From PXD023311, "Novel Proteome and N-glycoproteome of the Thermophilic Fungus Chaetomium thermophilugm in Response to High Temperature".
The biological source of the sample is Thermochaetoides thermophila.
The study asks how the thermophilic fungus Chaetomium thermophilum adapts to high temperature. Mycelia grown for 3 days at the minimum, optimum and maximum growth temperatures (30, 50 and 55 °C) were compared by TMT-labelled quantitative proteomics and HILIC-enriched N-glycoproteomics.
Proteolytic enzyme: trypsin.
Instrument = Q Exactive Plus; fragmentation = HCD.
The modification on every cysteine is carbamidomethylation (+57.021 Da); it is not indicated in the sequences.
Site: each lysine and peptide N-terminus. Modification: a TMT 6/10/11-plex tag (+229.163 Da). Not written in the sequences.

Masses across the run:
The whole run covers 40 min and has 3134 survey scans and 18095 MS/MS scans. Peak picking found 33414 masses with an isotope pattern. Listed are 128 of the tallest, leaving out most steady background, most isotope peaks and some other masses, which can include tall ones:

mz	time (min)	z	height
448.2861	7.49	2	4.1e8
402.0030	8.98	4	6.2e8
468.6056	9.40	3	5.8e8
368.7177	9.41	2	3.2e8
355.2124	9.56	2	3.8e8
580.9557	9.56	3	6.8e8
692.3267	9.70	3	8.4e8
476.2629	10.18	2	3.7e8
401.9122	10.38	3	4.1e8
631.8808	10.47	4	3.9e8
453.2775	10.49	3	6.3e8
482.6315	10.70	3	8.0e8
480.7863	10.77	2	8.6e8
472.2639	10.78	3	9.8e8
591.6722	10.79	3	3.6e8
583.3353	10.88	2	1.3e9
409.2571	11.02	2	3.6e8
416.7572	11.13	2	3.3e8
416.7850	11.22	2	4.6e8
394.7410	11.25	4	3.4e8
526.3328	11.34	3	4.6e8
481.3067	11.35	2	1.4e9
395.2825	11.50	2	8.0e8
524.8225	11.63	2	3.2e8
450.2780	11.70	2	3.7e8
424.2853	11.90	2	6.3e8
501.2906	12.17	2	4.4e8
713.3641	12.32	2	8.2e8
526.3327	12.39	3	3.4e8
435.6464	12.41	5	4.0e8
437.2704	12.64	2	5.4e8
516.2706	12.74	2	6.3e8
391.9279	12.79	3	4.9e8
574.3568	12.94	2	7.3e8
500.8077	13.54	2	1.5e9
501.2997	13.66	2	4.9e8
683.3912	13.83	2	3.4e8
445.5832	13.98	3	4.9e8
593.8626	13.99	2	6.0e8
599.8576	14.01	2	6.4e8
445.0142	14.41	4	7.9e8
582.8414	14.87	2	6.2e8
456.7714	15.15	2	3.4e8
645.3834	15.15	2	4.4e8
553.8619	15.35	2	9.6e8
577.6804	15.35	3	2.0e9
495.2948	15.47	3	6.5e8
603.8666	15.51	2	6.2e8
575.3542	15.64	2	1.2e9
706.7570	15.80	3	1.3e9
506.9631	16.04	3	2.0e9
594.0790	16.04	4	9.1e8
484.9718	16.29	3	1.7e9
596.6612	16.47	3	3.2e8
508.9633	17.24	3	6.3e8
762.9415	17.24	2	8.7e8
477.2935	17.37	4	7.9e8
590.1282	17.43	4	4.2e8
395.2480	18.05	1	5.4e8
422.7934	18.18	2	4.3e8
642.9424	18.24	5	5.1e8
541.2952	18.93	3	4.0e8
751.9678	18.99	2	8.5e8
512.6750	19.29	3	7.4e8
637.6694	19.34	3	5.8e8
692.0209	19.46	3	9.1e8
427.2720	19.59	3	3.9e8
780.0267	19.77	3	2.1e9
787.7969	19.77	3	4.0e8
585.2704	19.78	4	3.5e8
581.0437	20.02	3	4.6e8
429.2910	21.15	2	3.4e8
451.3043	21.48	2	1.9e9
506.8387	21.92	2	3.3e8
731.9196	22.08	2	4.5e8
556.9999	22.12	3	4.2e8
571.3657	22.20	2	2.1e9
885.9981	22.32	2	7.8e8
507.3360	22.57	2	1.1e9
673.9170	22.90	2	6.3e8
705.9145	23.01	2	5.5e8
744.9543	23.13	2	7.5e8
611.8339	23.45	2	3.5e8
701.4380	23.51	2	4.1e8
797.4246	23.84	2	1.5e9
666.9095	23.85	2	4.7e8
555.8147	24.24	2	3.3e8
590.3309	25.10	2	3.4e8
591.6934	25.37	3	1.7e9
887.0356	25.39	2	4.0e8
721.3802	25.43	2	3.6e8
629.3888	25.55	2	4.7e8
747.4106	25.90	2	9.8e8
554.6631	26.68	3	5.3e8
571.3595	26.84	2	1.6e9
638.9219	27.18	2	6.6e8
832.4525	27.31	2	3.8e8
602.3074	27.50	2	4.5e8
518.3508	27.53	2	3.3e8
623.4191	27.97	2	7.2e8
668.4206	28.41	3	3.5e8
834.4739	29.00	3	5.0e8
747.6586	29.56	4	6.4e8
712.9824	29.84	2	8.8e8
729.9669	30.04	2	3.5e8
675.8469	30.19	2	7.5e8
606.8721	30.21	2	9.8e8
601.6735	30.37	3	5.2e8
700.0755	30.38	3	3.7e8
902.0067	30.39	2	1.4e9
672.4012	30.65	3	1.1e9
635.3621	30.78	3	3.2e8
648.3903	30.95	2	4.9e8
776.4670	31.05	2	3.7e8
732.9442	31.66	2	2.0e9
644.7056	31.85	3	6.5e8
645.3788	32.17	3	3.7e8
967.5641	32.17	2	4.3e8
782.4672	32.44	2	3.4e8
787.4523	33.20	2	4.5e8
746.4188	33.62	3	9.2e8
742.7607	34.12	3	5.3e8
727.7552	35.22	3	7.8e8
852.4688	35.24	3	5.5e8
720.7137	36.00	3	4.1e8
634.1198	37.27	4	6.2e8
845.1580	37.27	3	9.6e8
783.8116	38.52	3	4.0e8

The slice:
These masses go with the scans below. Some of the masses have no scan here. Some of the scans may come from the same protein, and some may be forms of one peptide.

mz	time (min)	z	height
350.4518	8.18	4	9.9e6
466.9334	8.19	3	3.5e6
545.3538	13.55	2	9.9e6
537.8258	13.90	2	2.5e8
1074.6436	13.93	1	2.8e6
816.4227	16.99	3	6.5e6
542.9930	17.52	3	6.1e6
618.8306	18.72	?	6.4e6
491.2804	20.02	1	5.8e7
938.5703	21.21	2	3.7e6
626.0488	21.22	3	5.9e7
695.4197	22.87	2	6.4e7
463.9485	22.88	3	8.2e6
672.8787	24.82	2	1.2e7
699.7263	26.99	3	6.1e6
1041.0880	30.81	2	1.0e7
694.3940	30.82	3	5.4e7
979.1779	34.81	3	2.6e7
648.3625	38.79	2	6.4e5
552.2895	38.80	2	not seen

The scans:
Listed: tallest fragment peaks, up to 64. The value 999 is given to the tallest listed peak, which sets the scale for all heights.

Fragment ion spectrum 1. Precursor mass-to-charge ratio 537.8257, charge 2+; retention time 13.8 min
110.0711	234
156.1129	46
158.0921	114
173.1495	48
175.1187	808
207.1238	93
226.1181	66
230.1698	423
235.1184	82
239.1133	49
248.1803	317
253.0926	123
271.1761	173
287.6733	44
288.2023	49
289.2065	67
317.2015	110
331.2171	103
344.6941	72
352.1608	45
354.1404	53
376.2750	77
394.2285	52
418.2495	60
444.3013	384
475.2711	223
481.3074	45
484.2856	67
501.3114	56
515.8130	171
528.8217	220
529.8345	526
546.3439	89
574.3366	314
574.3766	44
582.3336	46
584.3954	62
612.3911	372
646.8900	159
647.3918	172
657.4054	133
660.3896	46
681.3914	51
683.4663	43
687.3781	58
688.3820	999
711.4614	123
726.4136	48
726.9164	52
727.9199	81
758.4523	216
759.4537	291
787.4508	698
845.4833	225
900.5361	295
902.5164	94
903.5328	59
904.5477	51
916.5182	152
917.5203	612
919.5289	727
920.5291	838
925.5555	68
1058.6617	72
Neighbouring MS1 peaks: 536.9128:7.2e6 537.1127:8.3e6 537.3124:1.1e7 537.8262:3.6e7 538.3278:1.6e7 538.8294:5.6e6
Marked peaks: 175.12 y1 +R | 288.20 y2 +L | 501.31 y4 +NV | 657.41 y6 +GV | 758.45 y7 +T | 317.20 b1 +S | 418.25 b2 +T | 475.27 b3 +G | 574.34 b4 +V | 688.38 b5 +N | 787.45 b6 +V | 900.54 b7 +L | 158.09 y1-NH3 | 271.18 y2-NH3 | 484.29 y4-NH3 | 289.21 a1 | 546.34 a4 | 660.39 a5 | 759.45 a6 | 528.82 precursor-H2O++ | 230.17 tag ion
Assignment: STGVNVLR 99%

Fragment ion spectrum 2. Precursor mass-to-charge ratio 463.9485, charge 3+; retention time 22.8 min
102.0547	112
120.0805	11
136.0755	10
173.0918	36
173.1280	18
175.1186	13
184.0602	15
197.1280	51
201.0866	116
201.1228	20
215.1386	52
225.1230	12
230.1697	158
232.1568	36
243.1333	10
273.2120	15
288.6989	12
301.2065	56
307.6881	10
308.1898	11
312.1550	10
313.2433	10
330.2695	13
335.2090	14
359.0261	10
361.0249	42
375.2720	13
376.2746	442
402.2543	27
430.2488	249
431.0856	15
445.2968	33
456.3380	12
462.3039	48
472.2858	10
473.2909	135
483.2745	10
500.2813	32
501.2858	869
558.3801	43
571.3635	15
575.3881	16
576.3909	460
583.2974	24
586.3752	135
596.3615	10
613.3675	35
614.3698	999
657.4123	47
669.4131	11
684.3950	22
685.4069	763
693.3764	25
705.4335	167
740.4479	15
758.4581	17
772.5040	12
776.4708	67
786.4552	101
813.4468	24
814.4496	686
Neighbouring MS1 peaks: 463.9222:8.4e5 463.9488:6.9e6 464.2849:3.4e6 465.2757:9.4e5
Marked peaks: 376.27 y1 +K | 232.16 y2++ +S | 576.39 y3 +L | 288.70 y3++ | 705.43 y4 +E | 776.47 y5 +A | 301.21 b1 +A | 430.25 b2 +E | 501.29 b3 +A | 614.37 b4 +L | 685.41 b5 +A | 814.45 b6 +E | 445.30 y2-H2O | 558.38 y3-H2O | 758.46 y5-H2O | 472.29 y7-NH3++ | 483.27 b3-H2O | 596.36 b4-H2O | 273.21 a1 | 402.25 a2 | 473.29 a3 | 586.38 a4 | 657.41 a5 | 786.46 a6 | 173.09 internal EA-CO | 173.13 internal LS-CO | 201.09 internal EA | 201.12 internal LS | 215.14 internal EL-CO | 225.12 internal EL-H2O | 243.13 internal EL | 102.05 E immonium | 230.17 tag ion
Assignment: AEALAELSK 99%

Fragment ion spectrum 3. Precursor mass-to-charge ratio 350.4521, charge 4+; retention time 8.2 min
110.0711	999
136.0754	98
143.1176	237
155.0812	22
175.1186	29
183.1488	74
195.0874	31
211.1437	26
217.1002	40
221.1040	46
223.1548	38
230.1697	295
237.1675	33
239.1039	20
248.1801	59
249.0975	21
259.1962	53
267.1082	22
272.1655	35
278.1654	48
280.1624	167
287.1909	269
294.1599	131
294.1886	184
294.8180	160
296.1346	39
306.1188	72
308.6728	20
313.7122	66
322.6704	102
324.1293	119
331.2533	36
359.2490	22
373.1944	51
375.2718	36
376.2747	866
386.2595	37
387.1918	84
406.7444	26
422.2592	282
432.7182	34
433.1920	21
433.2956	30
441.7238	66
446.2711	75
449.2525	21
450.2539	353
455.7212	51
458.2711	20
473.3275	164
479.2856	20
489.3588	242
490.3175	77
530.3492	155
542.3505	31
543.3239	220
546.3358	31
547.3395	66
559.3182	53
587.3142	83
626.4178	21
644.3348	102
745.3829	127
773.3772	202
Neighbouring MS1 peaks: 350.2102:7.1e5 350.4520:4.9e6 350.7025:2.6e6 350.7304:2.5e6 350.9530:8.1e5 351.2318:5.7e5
Marked peaks: 376.27 y1 +K | 489.36 y2 +I | 626.42 y3 +H | 313.71 y3++ | 406.74 y5++ +GE | 287.19 b1 +G | 450.25 b2 +Y | 587.31 b3 +H | 294.16 b3++ | 644.33 b4 +G | 322.67 b4++ | 773.38 b5 +E | 387.19 b5++ | 455.72 b6++ +H | 359.25 y1-NH3 | 259.20 a1 | 422.26 a2 | 559.32 a3 | 745.38 a5 | 195.09 internal HG | 249.10 internal EH-H2O | 267.11 internal EH | 306.12 internal HGE-H2O | 324.13 internal HGE | 110.07 H immonium | 136.08 Y immonium | 230.17 tag ion
Assignment: GYHGEHIK 99%

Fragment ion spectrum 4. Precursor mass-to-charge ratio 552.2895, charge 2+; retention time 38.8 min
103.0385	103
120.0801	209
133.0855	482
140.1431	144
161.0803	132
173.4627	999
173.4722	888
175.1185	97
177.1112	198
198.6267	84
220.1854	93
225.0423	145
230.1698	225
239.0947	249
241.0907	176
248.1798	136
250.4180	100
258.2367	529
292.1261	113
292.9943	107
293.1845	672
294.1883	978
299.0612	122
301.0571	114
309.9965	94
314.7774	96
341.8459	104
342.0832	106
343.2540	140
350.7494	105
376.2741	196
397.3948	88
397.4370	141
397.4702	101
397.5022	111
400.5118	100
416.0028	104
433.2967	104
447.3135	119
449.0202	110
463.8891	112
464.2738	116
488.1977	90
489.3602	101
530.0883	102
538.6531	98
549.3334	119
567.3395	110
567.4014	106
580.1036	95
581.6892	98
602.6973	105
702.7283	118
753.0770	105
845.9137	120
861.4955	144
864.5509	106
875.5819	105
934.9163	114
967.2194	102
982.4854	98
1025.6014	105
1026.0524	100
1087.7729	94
Marked peaks: none made
Assignment: no reliable match

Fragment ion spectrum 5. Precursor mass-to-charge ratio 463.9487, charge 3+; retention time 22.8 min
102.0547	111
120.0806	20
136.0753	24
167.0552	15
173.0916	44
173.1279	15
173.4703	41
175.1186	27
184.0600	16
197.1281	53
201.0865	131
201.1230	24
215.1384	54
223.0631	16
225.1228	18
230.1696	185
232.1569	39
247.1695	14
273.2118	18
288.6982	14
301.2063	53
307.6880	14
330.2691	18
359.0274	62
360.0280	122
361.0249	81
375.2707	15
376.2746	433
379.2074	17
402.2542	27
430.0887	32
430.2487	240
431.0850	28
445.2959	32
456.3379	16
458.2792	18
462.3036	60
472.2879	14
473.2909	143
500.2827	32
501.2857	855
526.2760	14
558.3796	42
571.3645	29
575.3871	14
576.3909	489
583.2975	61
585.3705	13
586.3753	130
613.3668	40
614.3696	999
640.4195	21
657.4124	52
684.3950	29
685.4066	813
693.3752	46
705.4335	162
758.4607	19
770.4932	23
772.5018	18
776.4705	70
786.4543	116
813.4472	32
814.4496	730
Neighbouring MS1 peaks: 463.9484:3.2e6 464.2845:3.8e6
Same precursor as scan 2 and at about the same time. Recurring here: scan 2's b5, b6, y1, y2++, y3, y3++, y4 and y5.
Marked peaks: 376.27 y1 +K | 232.16 y2++ +S | 576.39 y3 +L | 288.70 y3++ | 705.43 y4 +E | 776.47 y5 +A | 301.21 b1 +A | 430.25 b2 +E | 501.29 b3 +A | 614.37 b4 +L | 685.41 b5 +A | 814.45 b6 +E | 445.30 y2-H2O | 558.38 y3-H2O | 758.46 y5-H2O | 472.29 y7-NH3++ | 273.21 a1 | 402.25 a2 | 473.29 a3 | 586.38 a4 | 657.41 a5 | 786.45 a6 | 173.09 internal EA-CO | 173.13 internal LS-CO | 201.09 internal EA | 201.12 internal LS | 102.05 E immonium | 230.17 tag ion
Assignment: AEALAELSK 99%

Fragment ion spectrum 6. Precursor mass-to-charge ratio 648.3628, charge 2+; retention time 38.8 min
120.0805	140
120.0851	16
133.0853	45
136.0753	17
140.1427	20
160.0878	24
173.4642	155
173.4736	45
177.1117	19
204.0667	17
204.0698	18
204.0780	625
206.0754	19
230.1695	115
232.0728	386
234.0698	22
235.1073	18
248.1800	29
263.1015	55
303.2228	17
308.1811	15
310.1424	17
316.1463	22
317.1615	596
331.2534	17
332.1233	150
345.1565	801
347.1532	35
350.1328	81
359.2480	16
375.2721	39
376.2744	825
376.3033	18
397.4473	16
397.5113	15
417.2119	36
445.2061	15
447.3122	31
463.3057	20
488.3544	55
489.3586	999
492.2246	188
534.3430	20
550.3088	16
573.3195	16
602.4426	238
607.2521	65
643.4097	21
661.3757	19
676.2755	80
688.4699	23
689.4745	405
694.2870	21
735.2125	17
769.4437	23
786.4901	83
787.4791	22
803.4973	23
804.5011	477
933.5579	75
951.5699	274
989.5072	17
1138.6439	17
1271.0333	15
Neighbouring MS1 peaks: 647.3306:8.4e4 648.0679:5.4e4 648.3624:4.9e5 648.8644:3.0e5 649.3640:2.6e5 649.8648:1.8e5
Marked peaks: none made
Assignment: not identified

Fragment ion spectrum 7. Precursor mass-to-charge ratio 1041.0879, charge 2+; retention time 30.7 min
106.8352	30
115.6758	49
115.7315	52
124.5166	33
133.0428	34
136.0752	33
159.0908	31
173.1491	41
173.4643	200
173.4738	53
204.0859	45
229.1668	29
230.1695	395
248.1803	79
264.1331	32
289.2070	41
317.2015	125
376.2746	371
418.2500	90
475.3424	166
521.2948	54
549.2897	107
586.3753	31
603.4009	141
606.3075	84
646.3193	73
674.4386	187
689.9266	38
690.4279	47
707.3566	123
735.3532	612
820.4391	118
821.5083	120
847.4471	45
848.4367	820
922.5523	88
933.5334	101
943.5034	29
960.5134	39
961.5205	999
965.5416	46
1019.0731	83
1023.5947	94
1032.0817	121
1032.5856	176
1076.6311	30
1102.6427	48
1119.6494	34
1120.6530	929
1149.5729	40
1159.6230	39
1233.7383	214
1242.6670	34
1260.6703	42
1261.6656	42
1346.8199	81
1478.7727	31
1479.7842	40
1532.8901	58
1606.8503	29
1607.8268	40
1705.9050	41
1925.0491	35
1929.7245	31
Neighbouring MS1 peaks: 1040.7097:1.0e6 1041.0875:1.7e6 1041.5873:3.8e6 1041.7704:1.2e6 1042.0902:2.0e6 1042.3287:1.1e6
Marked peaks: 376.27 y1 +K | 475.34 y2 +V | 603.40 y3 +Q | 674.44 y4 +A | 821.51 y5 +F | 922.55 y6 +T | 1023.59 y7 +T | 1120.65 y8 +P | 1233.74 y9 +L | 1346.82 y10 +L | 1532.89 y12 +GE | 317.20 b1 +S | 418.25 b2 +T | 549.29 b3 +M | 606.31 b4 +G | 735.35 b5 +E | 848.44 b6 +L | 961.52 b7 +L | 1159.62 b9 +PT | 1260.67 b10 +T | 1478.77 b12 +FA | 1705.91 b14 +QV | 586.38 y3-NH3 | 1102.64 y8-H2O | 943.50 b7-H2O | 1242.67 b10-H2O | 289.21 a1 | 521.29 a3 | 707.36 a5 | 820.44 a6 | 1032.08 precursor-H2O++ | 646.32 internal PTTFAQ | 230.17 tag ion | 1032.59 precursor-H2O++ iso1 | 1261.67 b10 iso1 | 1479.78 b12 iso1
Assignment: STMGELLPTTFAQVK 99%

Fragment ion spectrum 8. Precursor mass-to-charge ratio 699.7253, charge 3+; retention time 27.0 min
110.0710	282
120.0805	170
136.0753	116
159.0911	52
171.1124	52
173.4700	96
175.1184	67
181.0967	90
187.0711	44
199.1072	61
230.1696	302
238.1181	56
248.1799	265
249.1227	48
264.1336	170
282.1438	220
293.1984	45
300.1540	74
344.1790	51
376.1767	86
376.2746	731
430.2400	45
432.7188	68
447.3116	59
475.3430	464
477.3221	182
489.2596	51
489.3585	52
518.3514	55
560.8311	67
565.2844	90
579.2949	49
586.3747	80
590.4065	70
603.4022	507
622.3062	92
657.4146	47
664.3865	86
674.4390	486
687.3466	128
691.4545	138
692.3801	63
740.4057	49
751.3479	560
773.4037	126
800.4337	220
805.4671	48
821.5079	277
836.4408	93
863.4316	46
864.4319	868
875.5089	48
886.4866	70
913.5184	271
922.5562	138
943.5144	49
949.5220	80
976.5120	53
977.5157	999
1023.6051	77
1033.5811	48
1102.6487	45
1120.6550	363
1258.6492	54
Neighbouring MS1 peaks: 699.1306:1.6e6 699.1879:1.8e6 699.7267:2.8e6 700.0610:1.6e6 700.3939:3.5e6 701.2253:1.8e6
Relative to scan 7, the neutral mass is about 15.99 Da heavier. Shared peaks include that scan's y1, y2, y3, y4, y5, y6, y7 and y8. Moved by the same mass: scan 7's b3 to 565.28, b4 to 622.31, b5 to 751.35, b6 to 864.43, b7 to 977.52.
Marked peaks: 376.27 y1 +K | 475.34 y2 +V | 603.40 y3 +Q | 674.44 y4 +A | 821.51 y5 +F | 922.56 y6 +T | 1023.61 y7 +T | 1120.66 y8 +P | 560.83 y8++ | 565.28 b3 +STM[+15.9949] | 622.31 b4 +G | 751.35 b5 +E | 864.43 b6 +L | 977.52 b7 +L | 586.37 y3-NH3 | 657.41 y4-NH3 | 1102.65 y8-H2O | 687.35 b5-CH4SO | 800.43 b6-CH4SO | 913.52 b7-CH4SO | 1258.65 b10-H2O | 836.44 a6 | 949.52 a7 | 171.11 internal PT-CO | 181.10 internal PT-H2O | 187.07 internal GE | 199.11 internal PT | 249.12 internal TF | 282.14 internal GEL-H2O | 300.15 internal GEL | 120.08 F immonium | 230.17 tag ion
Assignment: STM[+15.9949]GELLPTTFAQVK 99%

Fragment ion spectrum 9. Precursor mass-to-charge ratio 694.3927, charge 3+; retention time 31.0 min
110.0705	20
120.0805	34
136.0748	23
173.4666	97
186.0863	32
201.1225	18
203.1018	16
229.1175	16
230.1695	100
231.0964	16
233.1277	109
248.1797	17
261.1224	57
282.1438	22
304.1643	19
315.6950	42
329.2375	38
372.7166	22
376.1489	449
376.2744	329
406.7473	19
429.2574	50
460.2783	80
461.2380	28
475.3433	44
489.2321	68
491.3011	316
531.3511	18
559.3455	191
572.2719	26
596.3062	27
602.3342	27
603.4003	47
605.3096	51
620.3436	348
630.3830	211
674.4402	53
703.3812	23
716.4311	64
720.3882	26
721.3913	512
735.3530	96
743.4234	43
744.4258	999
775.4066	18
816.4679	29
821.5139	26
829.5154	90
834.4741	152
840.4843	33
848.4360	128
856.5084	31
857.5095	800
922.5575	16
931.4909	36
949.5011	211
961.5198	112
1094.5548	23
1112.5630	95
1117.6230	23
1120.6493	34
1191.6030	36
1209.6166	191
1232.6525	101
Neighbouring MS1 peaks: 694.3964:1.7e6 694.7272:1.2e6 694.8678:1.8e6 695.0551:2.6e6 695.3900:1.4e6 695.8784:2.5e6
The same neutral mass as scan 7, at another charge and at about the same time. Recurring here: that scan's b7, y1, y2, y3, y4, y5, y6 and y8.
Marked peaks: 376.27 y1 +K | 475.34 y2 +V | 603.40 y3 +Q | 674.44 y4 +A | 821.51 y5 +F | 922.56 y6 +T | 1120.65 y8 +PT | 735.35 b5 | 848.44 b6 +L | 961.52 b7 +L | 120.08 F immonium | 230.17 tag ion
Assignment: STMGELLPTTFAQVK 90%

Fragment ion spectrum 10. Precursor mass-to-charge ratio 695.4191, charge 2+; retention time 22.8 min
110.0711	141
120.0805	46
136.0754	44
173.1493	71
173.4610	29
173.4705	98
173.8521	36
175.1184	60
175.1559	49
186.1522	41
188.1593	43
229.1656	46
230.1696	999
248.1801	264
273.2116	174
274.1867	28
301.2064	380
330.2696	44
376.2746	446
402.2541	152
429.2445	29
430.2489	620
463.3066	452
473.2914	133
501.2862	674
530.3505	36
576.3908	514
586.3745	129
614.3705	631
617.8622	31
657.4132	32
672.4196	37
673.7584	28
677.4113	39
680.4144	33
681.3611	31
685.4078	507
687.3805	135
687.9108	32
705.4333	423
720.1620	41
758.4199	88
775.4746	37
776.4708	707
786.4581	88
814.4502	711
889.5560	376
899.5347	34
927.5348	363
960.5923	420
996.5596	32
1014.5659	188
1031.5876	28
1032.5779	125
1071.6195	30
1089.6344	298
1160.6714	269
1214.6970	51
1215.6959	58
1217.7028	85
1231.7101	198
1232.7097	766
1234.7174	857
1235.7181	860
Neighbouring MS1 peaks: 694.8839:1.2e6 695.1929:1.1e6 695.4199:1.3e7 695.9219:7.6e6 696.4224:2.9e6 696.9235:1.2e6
Same neutral mass as scan 2, at another charge and at about the same time. Shared peaks include scan 2's b3, b4, b5, b6, y1, y3, y4 and y5.
Marked peaks: 376.27 y1 +K | 463.31 y2 +S | 576.39 y3 +L | 705.43 y4 +E | 776.47 y5 +A | 889.56 y6 +L | 960.59 y7 +A | 1089.63 y8 +E | 301.21 b1 +A | 430.25 b2 +E | 501.29 b3 +A | 614.37 b4 +L | 685.41 b5 +A | 814.45 b6 +E | 927.53 b7 +L | 1014.57 b8 +S | 1071.62 y8-H2O | 996.56 b8-H2O | 273.21 a1 | 402.25 a2 | 473.29 a3 | 586.37 a4 | 657.41 a5 | 786.46 a6 | 899.53 a7 | 230.17 tag ion
Assignment: AEALAELSK 99%

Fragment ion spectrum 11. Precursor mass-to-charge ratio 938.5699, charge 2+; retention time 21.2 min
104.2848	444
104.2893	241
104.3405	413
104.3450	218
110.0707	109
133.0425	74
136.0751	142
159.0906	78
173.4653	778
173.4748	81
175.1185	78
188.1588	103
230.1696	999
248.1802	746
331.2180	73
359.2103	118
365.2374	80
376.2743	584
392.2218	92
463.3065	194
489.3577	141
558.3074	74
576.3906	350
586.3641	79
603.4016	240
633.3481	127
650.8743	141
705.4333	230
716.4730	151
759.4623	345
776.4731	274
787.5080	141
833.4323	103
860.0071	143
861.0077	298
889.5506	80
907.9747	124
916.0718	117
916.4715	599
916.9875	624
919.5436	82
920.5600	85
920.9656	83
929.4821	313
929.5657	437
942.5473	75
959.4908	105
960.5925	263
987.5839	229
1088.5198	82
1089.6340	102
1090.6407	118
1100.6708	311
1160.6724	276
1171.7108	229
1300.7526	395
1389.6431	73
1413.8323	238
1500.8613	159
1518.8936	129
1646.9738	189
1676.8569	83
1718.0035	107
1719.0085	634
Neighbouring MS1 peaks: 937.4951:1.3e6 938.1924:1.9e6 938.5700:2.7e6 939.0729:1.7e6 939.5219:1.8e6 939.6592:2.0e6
Against scan 5, this peptide measures about 486.30 Da heavier. Recurring here: scan 5's y1, y3, y4 and y5. Moved by the same mass: scan 5's b1 to 787.51 (b3 here), b3 to 987.58 (b5 here), b4 to 1100.67 (b6 here), b5 to 1171.71 (b7 here), b6 to 1300.75 (b8 here).
Marked peaks: 376.27 y1 +K | 463.31 y2 +S | 576.39 y3 +L | 705.43 y4 +E | 776.47 y5 +A | 889.55 y6 +L | 960.59 y7 +A | 1089.63 y8 +E | 1160.67 y9 +A | 759.46 y10++ +K | 359.21 b1 +E | 716.47 b2 +K | 787.51 b3 +A | 987.58 b5 +EA | 1100.67 b6 +L | 1171.71 b7 +A | 586.36 b7++ | 1300.75 b8 +E | 650.87 b8++ | 1413.83 b9 +L | 1500.86 b10 +S | 331.22 a1 | 929.57 precursor-H2O++ | 230.17 tag ion | 1090.64 y8 iso1
Assignment: EKAEALAELSK 99%

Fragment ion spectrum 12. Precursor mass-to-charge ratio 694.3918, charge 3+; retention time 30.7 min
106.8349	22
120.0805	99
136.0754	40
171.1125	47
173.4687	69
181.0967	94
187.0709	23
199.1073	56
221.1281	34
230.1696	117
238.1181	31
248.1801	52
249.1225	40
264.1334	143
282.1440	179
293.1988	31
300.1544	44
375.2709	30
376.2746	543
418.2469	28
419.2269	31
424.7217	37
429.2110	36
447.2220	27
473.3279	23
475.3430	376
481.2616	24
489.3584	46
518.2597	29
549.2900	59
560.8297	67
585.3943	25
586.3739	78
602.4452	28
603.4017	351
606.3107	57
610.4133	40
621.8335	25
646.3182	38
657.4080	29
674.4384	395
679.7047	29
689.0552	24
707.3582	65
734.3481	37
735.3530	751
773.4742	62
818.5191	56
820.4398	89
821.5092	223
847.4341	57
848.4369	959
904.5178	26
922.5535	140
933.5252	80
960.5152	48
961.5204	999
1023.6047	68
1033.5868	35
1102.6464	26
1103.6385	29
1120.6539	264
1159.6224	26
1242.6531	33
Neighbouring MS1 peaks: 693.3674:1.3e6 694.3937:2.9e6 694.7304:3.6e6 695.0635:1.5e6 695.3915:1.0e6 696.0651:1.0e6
Same precursor as scan 9 and at about the same time. The peaks in common include that scan's b7, y1, y2, y3, y4, y5, y6 and y8.
Marked peaks: 376.27 y1 +K | 475.34 y2 +V | 603.40 y3 +Q | 674.44 y4 +A | 821.51 y5 +F | 922.55 y6 +T | 1023.60 y7 +T | 1120.65 y8 +P | 560.83 y8++ | 418.25 b2 +ST | 549.29 b3 +M | 606.31 b4 +G | 735.35 b5 +E | 848.44 b6 +L | 961.52 b7 +L | 1159.62 b9 +PT | 585.39 y3-H2O | 586.37 y3-NH3 | 657.41 y4-NH3 | 1102.65 y8-H2O | 1242.65 b10-H2O | 707.36 a5 | 820.44 a6 | 933.53 a7 | 171.11 internal PT-CO | 181.10 internal PT-H2O | 187.07 internal GE | 199.11 internal PT | 221.13 internal TF-CO | 249.12 internal TF | 282.14 internal GEL-H2O | 300.15 internal GEL | 447.22 internal PTTF | 518.26 internal PTTFA | 646.32 internal PTTFAQ | 120.08 F immonium | 230.17 tag ion
Assignment: STMGELLPTTFAQVK 99%

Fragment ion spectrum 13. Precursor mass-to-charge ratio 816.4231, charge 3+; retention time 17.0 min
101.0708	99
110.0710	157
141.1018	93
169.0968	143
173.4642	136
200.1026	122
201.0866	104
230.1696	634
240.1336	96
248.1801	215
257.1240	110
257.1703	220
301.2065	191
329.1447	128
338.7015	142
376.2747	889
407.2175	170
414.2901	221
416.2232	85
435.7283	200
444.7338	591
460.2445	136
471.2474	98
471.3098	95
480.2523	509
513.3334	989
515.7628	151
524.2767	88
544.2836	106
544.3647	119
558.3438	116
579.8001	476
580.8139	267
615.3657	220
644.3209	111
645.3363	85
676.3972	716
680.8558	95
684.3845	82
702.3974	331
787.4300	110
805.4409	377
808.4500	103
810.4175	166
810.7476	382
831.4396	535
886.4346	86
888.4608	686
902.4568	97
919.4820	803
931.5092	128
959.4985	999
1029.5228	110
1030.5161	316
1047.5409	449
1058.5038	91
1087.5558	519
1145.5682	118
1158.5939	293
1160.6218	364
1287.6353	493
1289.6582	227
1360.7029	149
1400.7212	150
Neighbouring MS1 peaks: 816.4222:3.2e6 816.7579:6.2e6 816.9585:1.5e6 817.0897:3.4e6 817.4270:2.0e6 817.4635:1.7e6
Marked peaks: 376.27 y1 +K | 513.33 y2 +H | 257.17 y2++ | 676.40 y3 +Y | 338.70 y3++ | 805.44 y4 +E | 919.48 y5 +N | 460.24 y5++ | 1047.54 y6 +Q | 524.28 y6++ | 1160.62 y7 +L | 580.81 y7++ | 1289.66 y8 +E | 645.34 y8++ | 1360.70 y9 +A | 680.86 y9++ | 301.21 b1 +A | 414.29 b2 +I | 471.31 b3 +G | 558.34 b4 +S | 615.37 b5 +G | 702.40 b6 +S | 831.44 b7 +E | 888.46 b8 +G | 959.50 b9 +A | 1087.56 b10 +Q | 1158.59 b11 +A | 1287.64 b12 +E | 1400.72 b13 +L | 787.43 y4-H2O | 902.46 y5-NH3 | 1029.52 y6-H2O | 1030.52 y6-NH3 | 515.76 y6-NH3++ | 684.38 b6-H2O | 931.51 a9 | 810.42 precursor-H2O+++ | 810.75 precursor-NH3+++ | 200.10 internal AQ | 201.09 internal AE | 257.12 internal GAQ | 329.14 internal QAE | 101.07 Q immonium | 110.07 H immonium | 230.17 tag ion
Assignment: AIGSGSEGAQAELQNEYHK 99%

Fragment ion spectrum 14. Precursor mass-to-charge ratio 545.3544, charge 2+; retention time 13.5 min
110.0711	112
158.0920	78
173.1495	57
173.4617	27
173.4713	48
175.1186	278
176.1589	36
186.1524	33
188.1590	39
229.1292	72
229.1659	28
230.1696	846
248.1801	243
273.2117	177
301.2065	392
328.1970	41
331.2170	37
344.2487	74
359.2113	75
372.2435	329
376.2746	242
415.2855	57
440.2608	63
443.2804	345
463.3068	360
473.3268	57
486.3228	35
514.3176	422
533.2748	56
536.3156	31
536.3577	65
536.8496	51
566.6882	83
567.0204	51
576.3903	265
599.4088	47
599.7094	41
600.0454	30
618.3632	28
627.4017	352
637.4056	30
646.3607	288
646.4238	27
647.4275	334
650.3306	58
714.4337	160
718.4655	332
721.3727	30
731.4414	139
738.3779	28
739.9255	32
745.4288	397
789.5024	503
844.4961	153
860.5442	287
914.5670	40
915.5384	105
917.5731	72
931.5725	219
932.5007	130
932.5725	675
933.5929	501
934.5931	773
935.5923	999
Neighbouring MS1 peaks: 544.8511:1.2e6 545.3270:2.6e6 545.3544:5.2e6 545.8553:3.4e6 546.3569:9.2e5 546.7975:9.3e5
Marked peaks: 376.27 y1 +K | 463.31 y2 +S | 576.39 y3 +L | 647.43 y4 +A | 718.47 y5 +A | 789.50 y6 +A | 301.21 b1 +A | 372.24 b2 +A | 443.28 b3 +A | 514.32 b4 +A | 627.40 b5 +L | 714.43 b6 +S | 273.21 a1 | 344.25 a2 | 415.29 a3 | 486.32 a4 | 599.41 a5 | 230.17 tag ion
Assignment: AAAALSK 99%
Likely also present: ESSLVVAR/2 at m/z 545.33, with 175.12 y1 | 533.27 b3 | 646.36 b4 | 731.44 y7 | 745.43 b5 | 844.50 b6 | 915.54 b7

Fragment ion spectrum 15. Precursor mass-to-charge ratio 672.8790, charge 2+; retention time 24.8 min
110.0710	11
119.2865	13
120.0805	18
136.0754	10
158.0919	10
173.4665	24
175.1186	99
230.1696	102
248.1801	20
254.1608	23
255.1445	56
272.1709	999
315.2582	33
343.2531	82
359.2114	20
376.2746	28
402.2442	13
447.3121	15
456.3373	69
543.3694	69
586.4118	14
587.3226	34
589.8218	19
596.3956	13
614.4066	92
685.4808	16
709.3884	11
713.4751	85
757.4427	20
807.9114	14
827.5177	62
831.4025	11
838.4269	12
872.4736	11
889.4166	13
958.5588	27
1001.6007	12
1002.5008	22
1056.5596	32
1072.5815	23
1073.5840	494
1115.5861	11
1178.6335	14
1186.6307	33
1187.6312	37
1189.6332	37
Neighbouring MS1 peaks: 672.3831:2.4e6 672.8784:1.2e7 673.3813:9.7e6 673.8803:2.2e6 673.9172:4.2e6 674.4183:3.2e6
Marked peaks: 175.12 y1 +R | 272.17 y2 +P | 889.42 y8 | 1002.50 y9 +L | 343.25 b1 +L | 456.34 b2 +L | 543.37 b3 +S | 614.41 b4 +A | 713.48 b5 +V | 827.52 b6 +N | 958.56 b7 +M | 1073.58 b8 +D | 158.09 y1-NH3 | 254.16 y2-H2O | 255.14 y2-NH3 | 596.40 b4-H2O | 1056.56 b8-NH3 | 315.26 a1 | 586.41 a4 | 685.48 a5 | 230.17 tag ion
Assignment: LLSAVNMDPR 99%

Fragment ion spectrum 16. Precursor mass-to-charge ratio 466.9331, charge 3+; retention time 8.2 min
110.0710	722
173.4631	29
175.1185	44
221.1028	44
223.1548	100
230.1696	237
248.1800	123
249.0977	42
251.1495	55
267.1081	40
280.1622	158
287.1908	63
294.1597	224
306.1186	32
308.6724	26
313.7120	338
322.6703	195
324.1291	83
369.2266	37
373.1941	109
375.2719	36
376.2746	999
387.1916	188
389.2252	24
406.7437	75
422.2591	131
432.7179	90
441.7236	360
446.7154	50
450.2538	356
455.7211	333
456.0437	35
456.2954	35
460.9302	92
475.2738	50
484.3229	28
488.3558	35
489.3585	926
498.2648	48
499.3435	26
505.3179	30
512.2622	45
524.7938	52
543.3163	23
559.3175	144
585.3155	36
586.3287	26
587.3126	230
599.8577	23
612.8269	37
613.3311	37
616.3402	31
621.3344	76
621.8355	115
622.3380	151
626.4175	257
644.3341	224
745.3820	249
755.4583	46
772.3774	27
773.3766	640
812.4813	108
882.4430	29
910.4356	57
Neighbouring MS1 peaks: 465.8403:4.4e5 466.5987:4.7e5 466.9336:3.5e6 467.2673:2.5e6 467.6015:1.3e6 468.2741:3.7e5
Same neutral mass as scan 3, at another charge and at about the same time. The peaks in common include that scan's b5, b5++, b6++, y1, y2, y3, y3++ and y5++.
Marked peaks: 376.27 y1 +K | 489.36 y2 +I | 626.42 y3 +H | 313.71 y3++ | 755.46 y4 +E | 812.48 y5 +G | 406.74 y5++ | 475.27 y6++ +H | 287.19 b1 +G | 450.25 b2 +Y | 587.31 b3 +H | 294.16 b3++ | 644.33 b4 +G | 322.67 b4++ | 773.38 b5 +E | 387.19 b5++ | 910.44 b6 +H | 455.72 b6++ | 512.26 b7++ +I | 369.23 y4-H2O++ | 446.72 b6-H2O++ | 422.26 a2 | 559.32 a3 | 616.34 a4 | 745.38 a5 | 882.44 a6 | 460.93 precursor-H2O+++ | 223.15 internal HI-CO | 249.10 internal EH-H2O | 251.15 internal HI | 267.11 internal EH | 306.12 internal HGE-H2O | 324.13 internal HGE | 110.07 H immonium | 230.17 tag ion
Assignment: GYHGEHIK 99%

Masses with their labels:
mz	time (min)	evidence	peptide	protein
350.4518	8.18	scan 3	GYHGEHIK	Small ribosomal subunit protein uS4m (G0S573)
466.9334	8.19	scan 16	GYHGEHIK	Small ribosomal subunit protein uS4m (G0S573)
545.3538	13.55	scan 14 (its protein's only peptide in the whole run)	AAAALSK	Nascent polypeptide-associated complex subunit alpha-like UBA domain-containing protein (G0SCY6) (rests on one peptide)
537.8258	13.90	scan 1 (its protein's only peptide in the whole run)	STGVNVLR	ATP synthase F(0) complex subunit e, mitochondrial (G0SCF0) (rests on one peptide)
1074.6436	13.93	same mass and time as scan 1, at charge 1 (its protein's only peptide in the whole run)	STGVNVLR	ATP synthase F(0) complex subunit e, mitochondrial (G0SCF0) (rests on one peptide)
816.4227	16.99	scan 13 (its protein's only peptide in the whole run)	AIGSGSEGAQAELQNEYHK	Proteasome alpha-type subunits domain-containing protein (G0S8E5) (rests on one peptide)
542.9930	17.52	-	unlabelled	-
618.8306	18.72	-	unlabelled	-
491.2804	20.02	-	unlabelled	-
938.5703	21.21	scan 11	EKAEALAELSK	YAG7-like dimerisation domain-containing protein (G0RYF2)
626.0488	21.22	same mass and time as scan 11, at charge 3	EKAEALAELSK	YAG7-like dimerisation domain-containing protein (G0RYF2)
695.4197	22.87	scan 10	AEALAELSK	YAG7-like dimerisation domain-containing protein (G0RYF2)
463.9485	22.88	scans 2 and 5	AEALAELSK	YAG7-like dimerisation domain-containing protein (G0RYF2)
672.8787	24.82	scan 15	LLSAVNMDPR	Small ribosomal subunit protein uS4m (G0S573)
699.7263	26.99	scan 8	STM[+15.9949]GELLPTTFAQVK	YAG7-like dimerisation domain-containing protein (G0RYF2)
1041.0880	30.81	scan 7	STMGELLPTTFAQVK	YAG7-like dimerisation domain-containing protein (G0RYF2)
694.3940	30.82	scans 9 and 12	STMGELLPTTFAQVK	YAG7-like dimerisation domain-containing protein (G0RYF2)
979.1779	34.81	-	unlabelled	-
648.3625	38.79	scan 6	unlabelled	-
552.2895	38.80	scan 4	unlabelled	-

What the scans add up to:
- Scans 2, 5, 7, 8, 9, 10, 11 and 12: 3 peptides of YAG7-like dimerisation domain-containing protein (CTHT_0006480, G0RYF2, Chaetomium thermophilum). These scans cover residues 155-165 and 238-252 of its 466 residues.
- Scans 3, 15 and 16: 2 peptides of Small ribosomal subunit protein uS4m (CTHT_0032490, G0S573, Chaetomium thermophilum). These scans cover residues 55-62 and 74-83 of its 481 residues.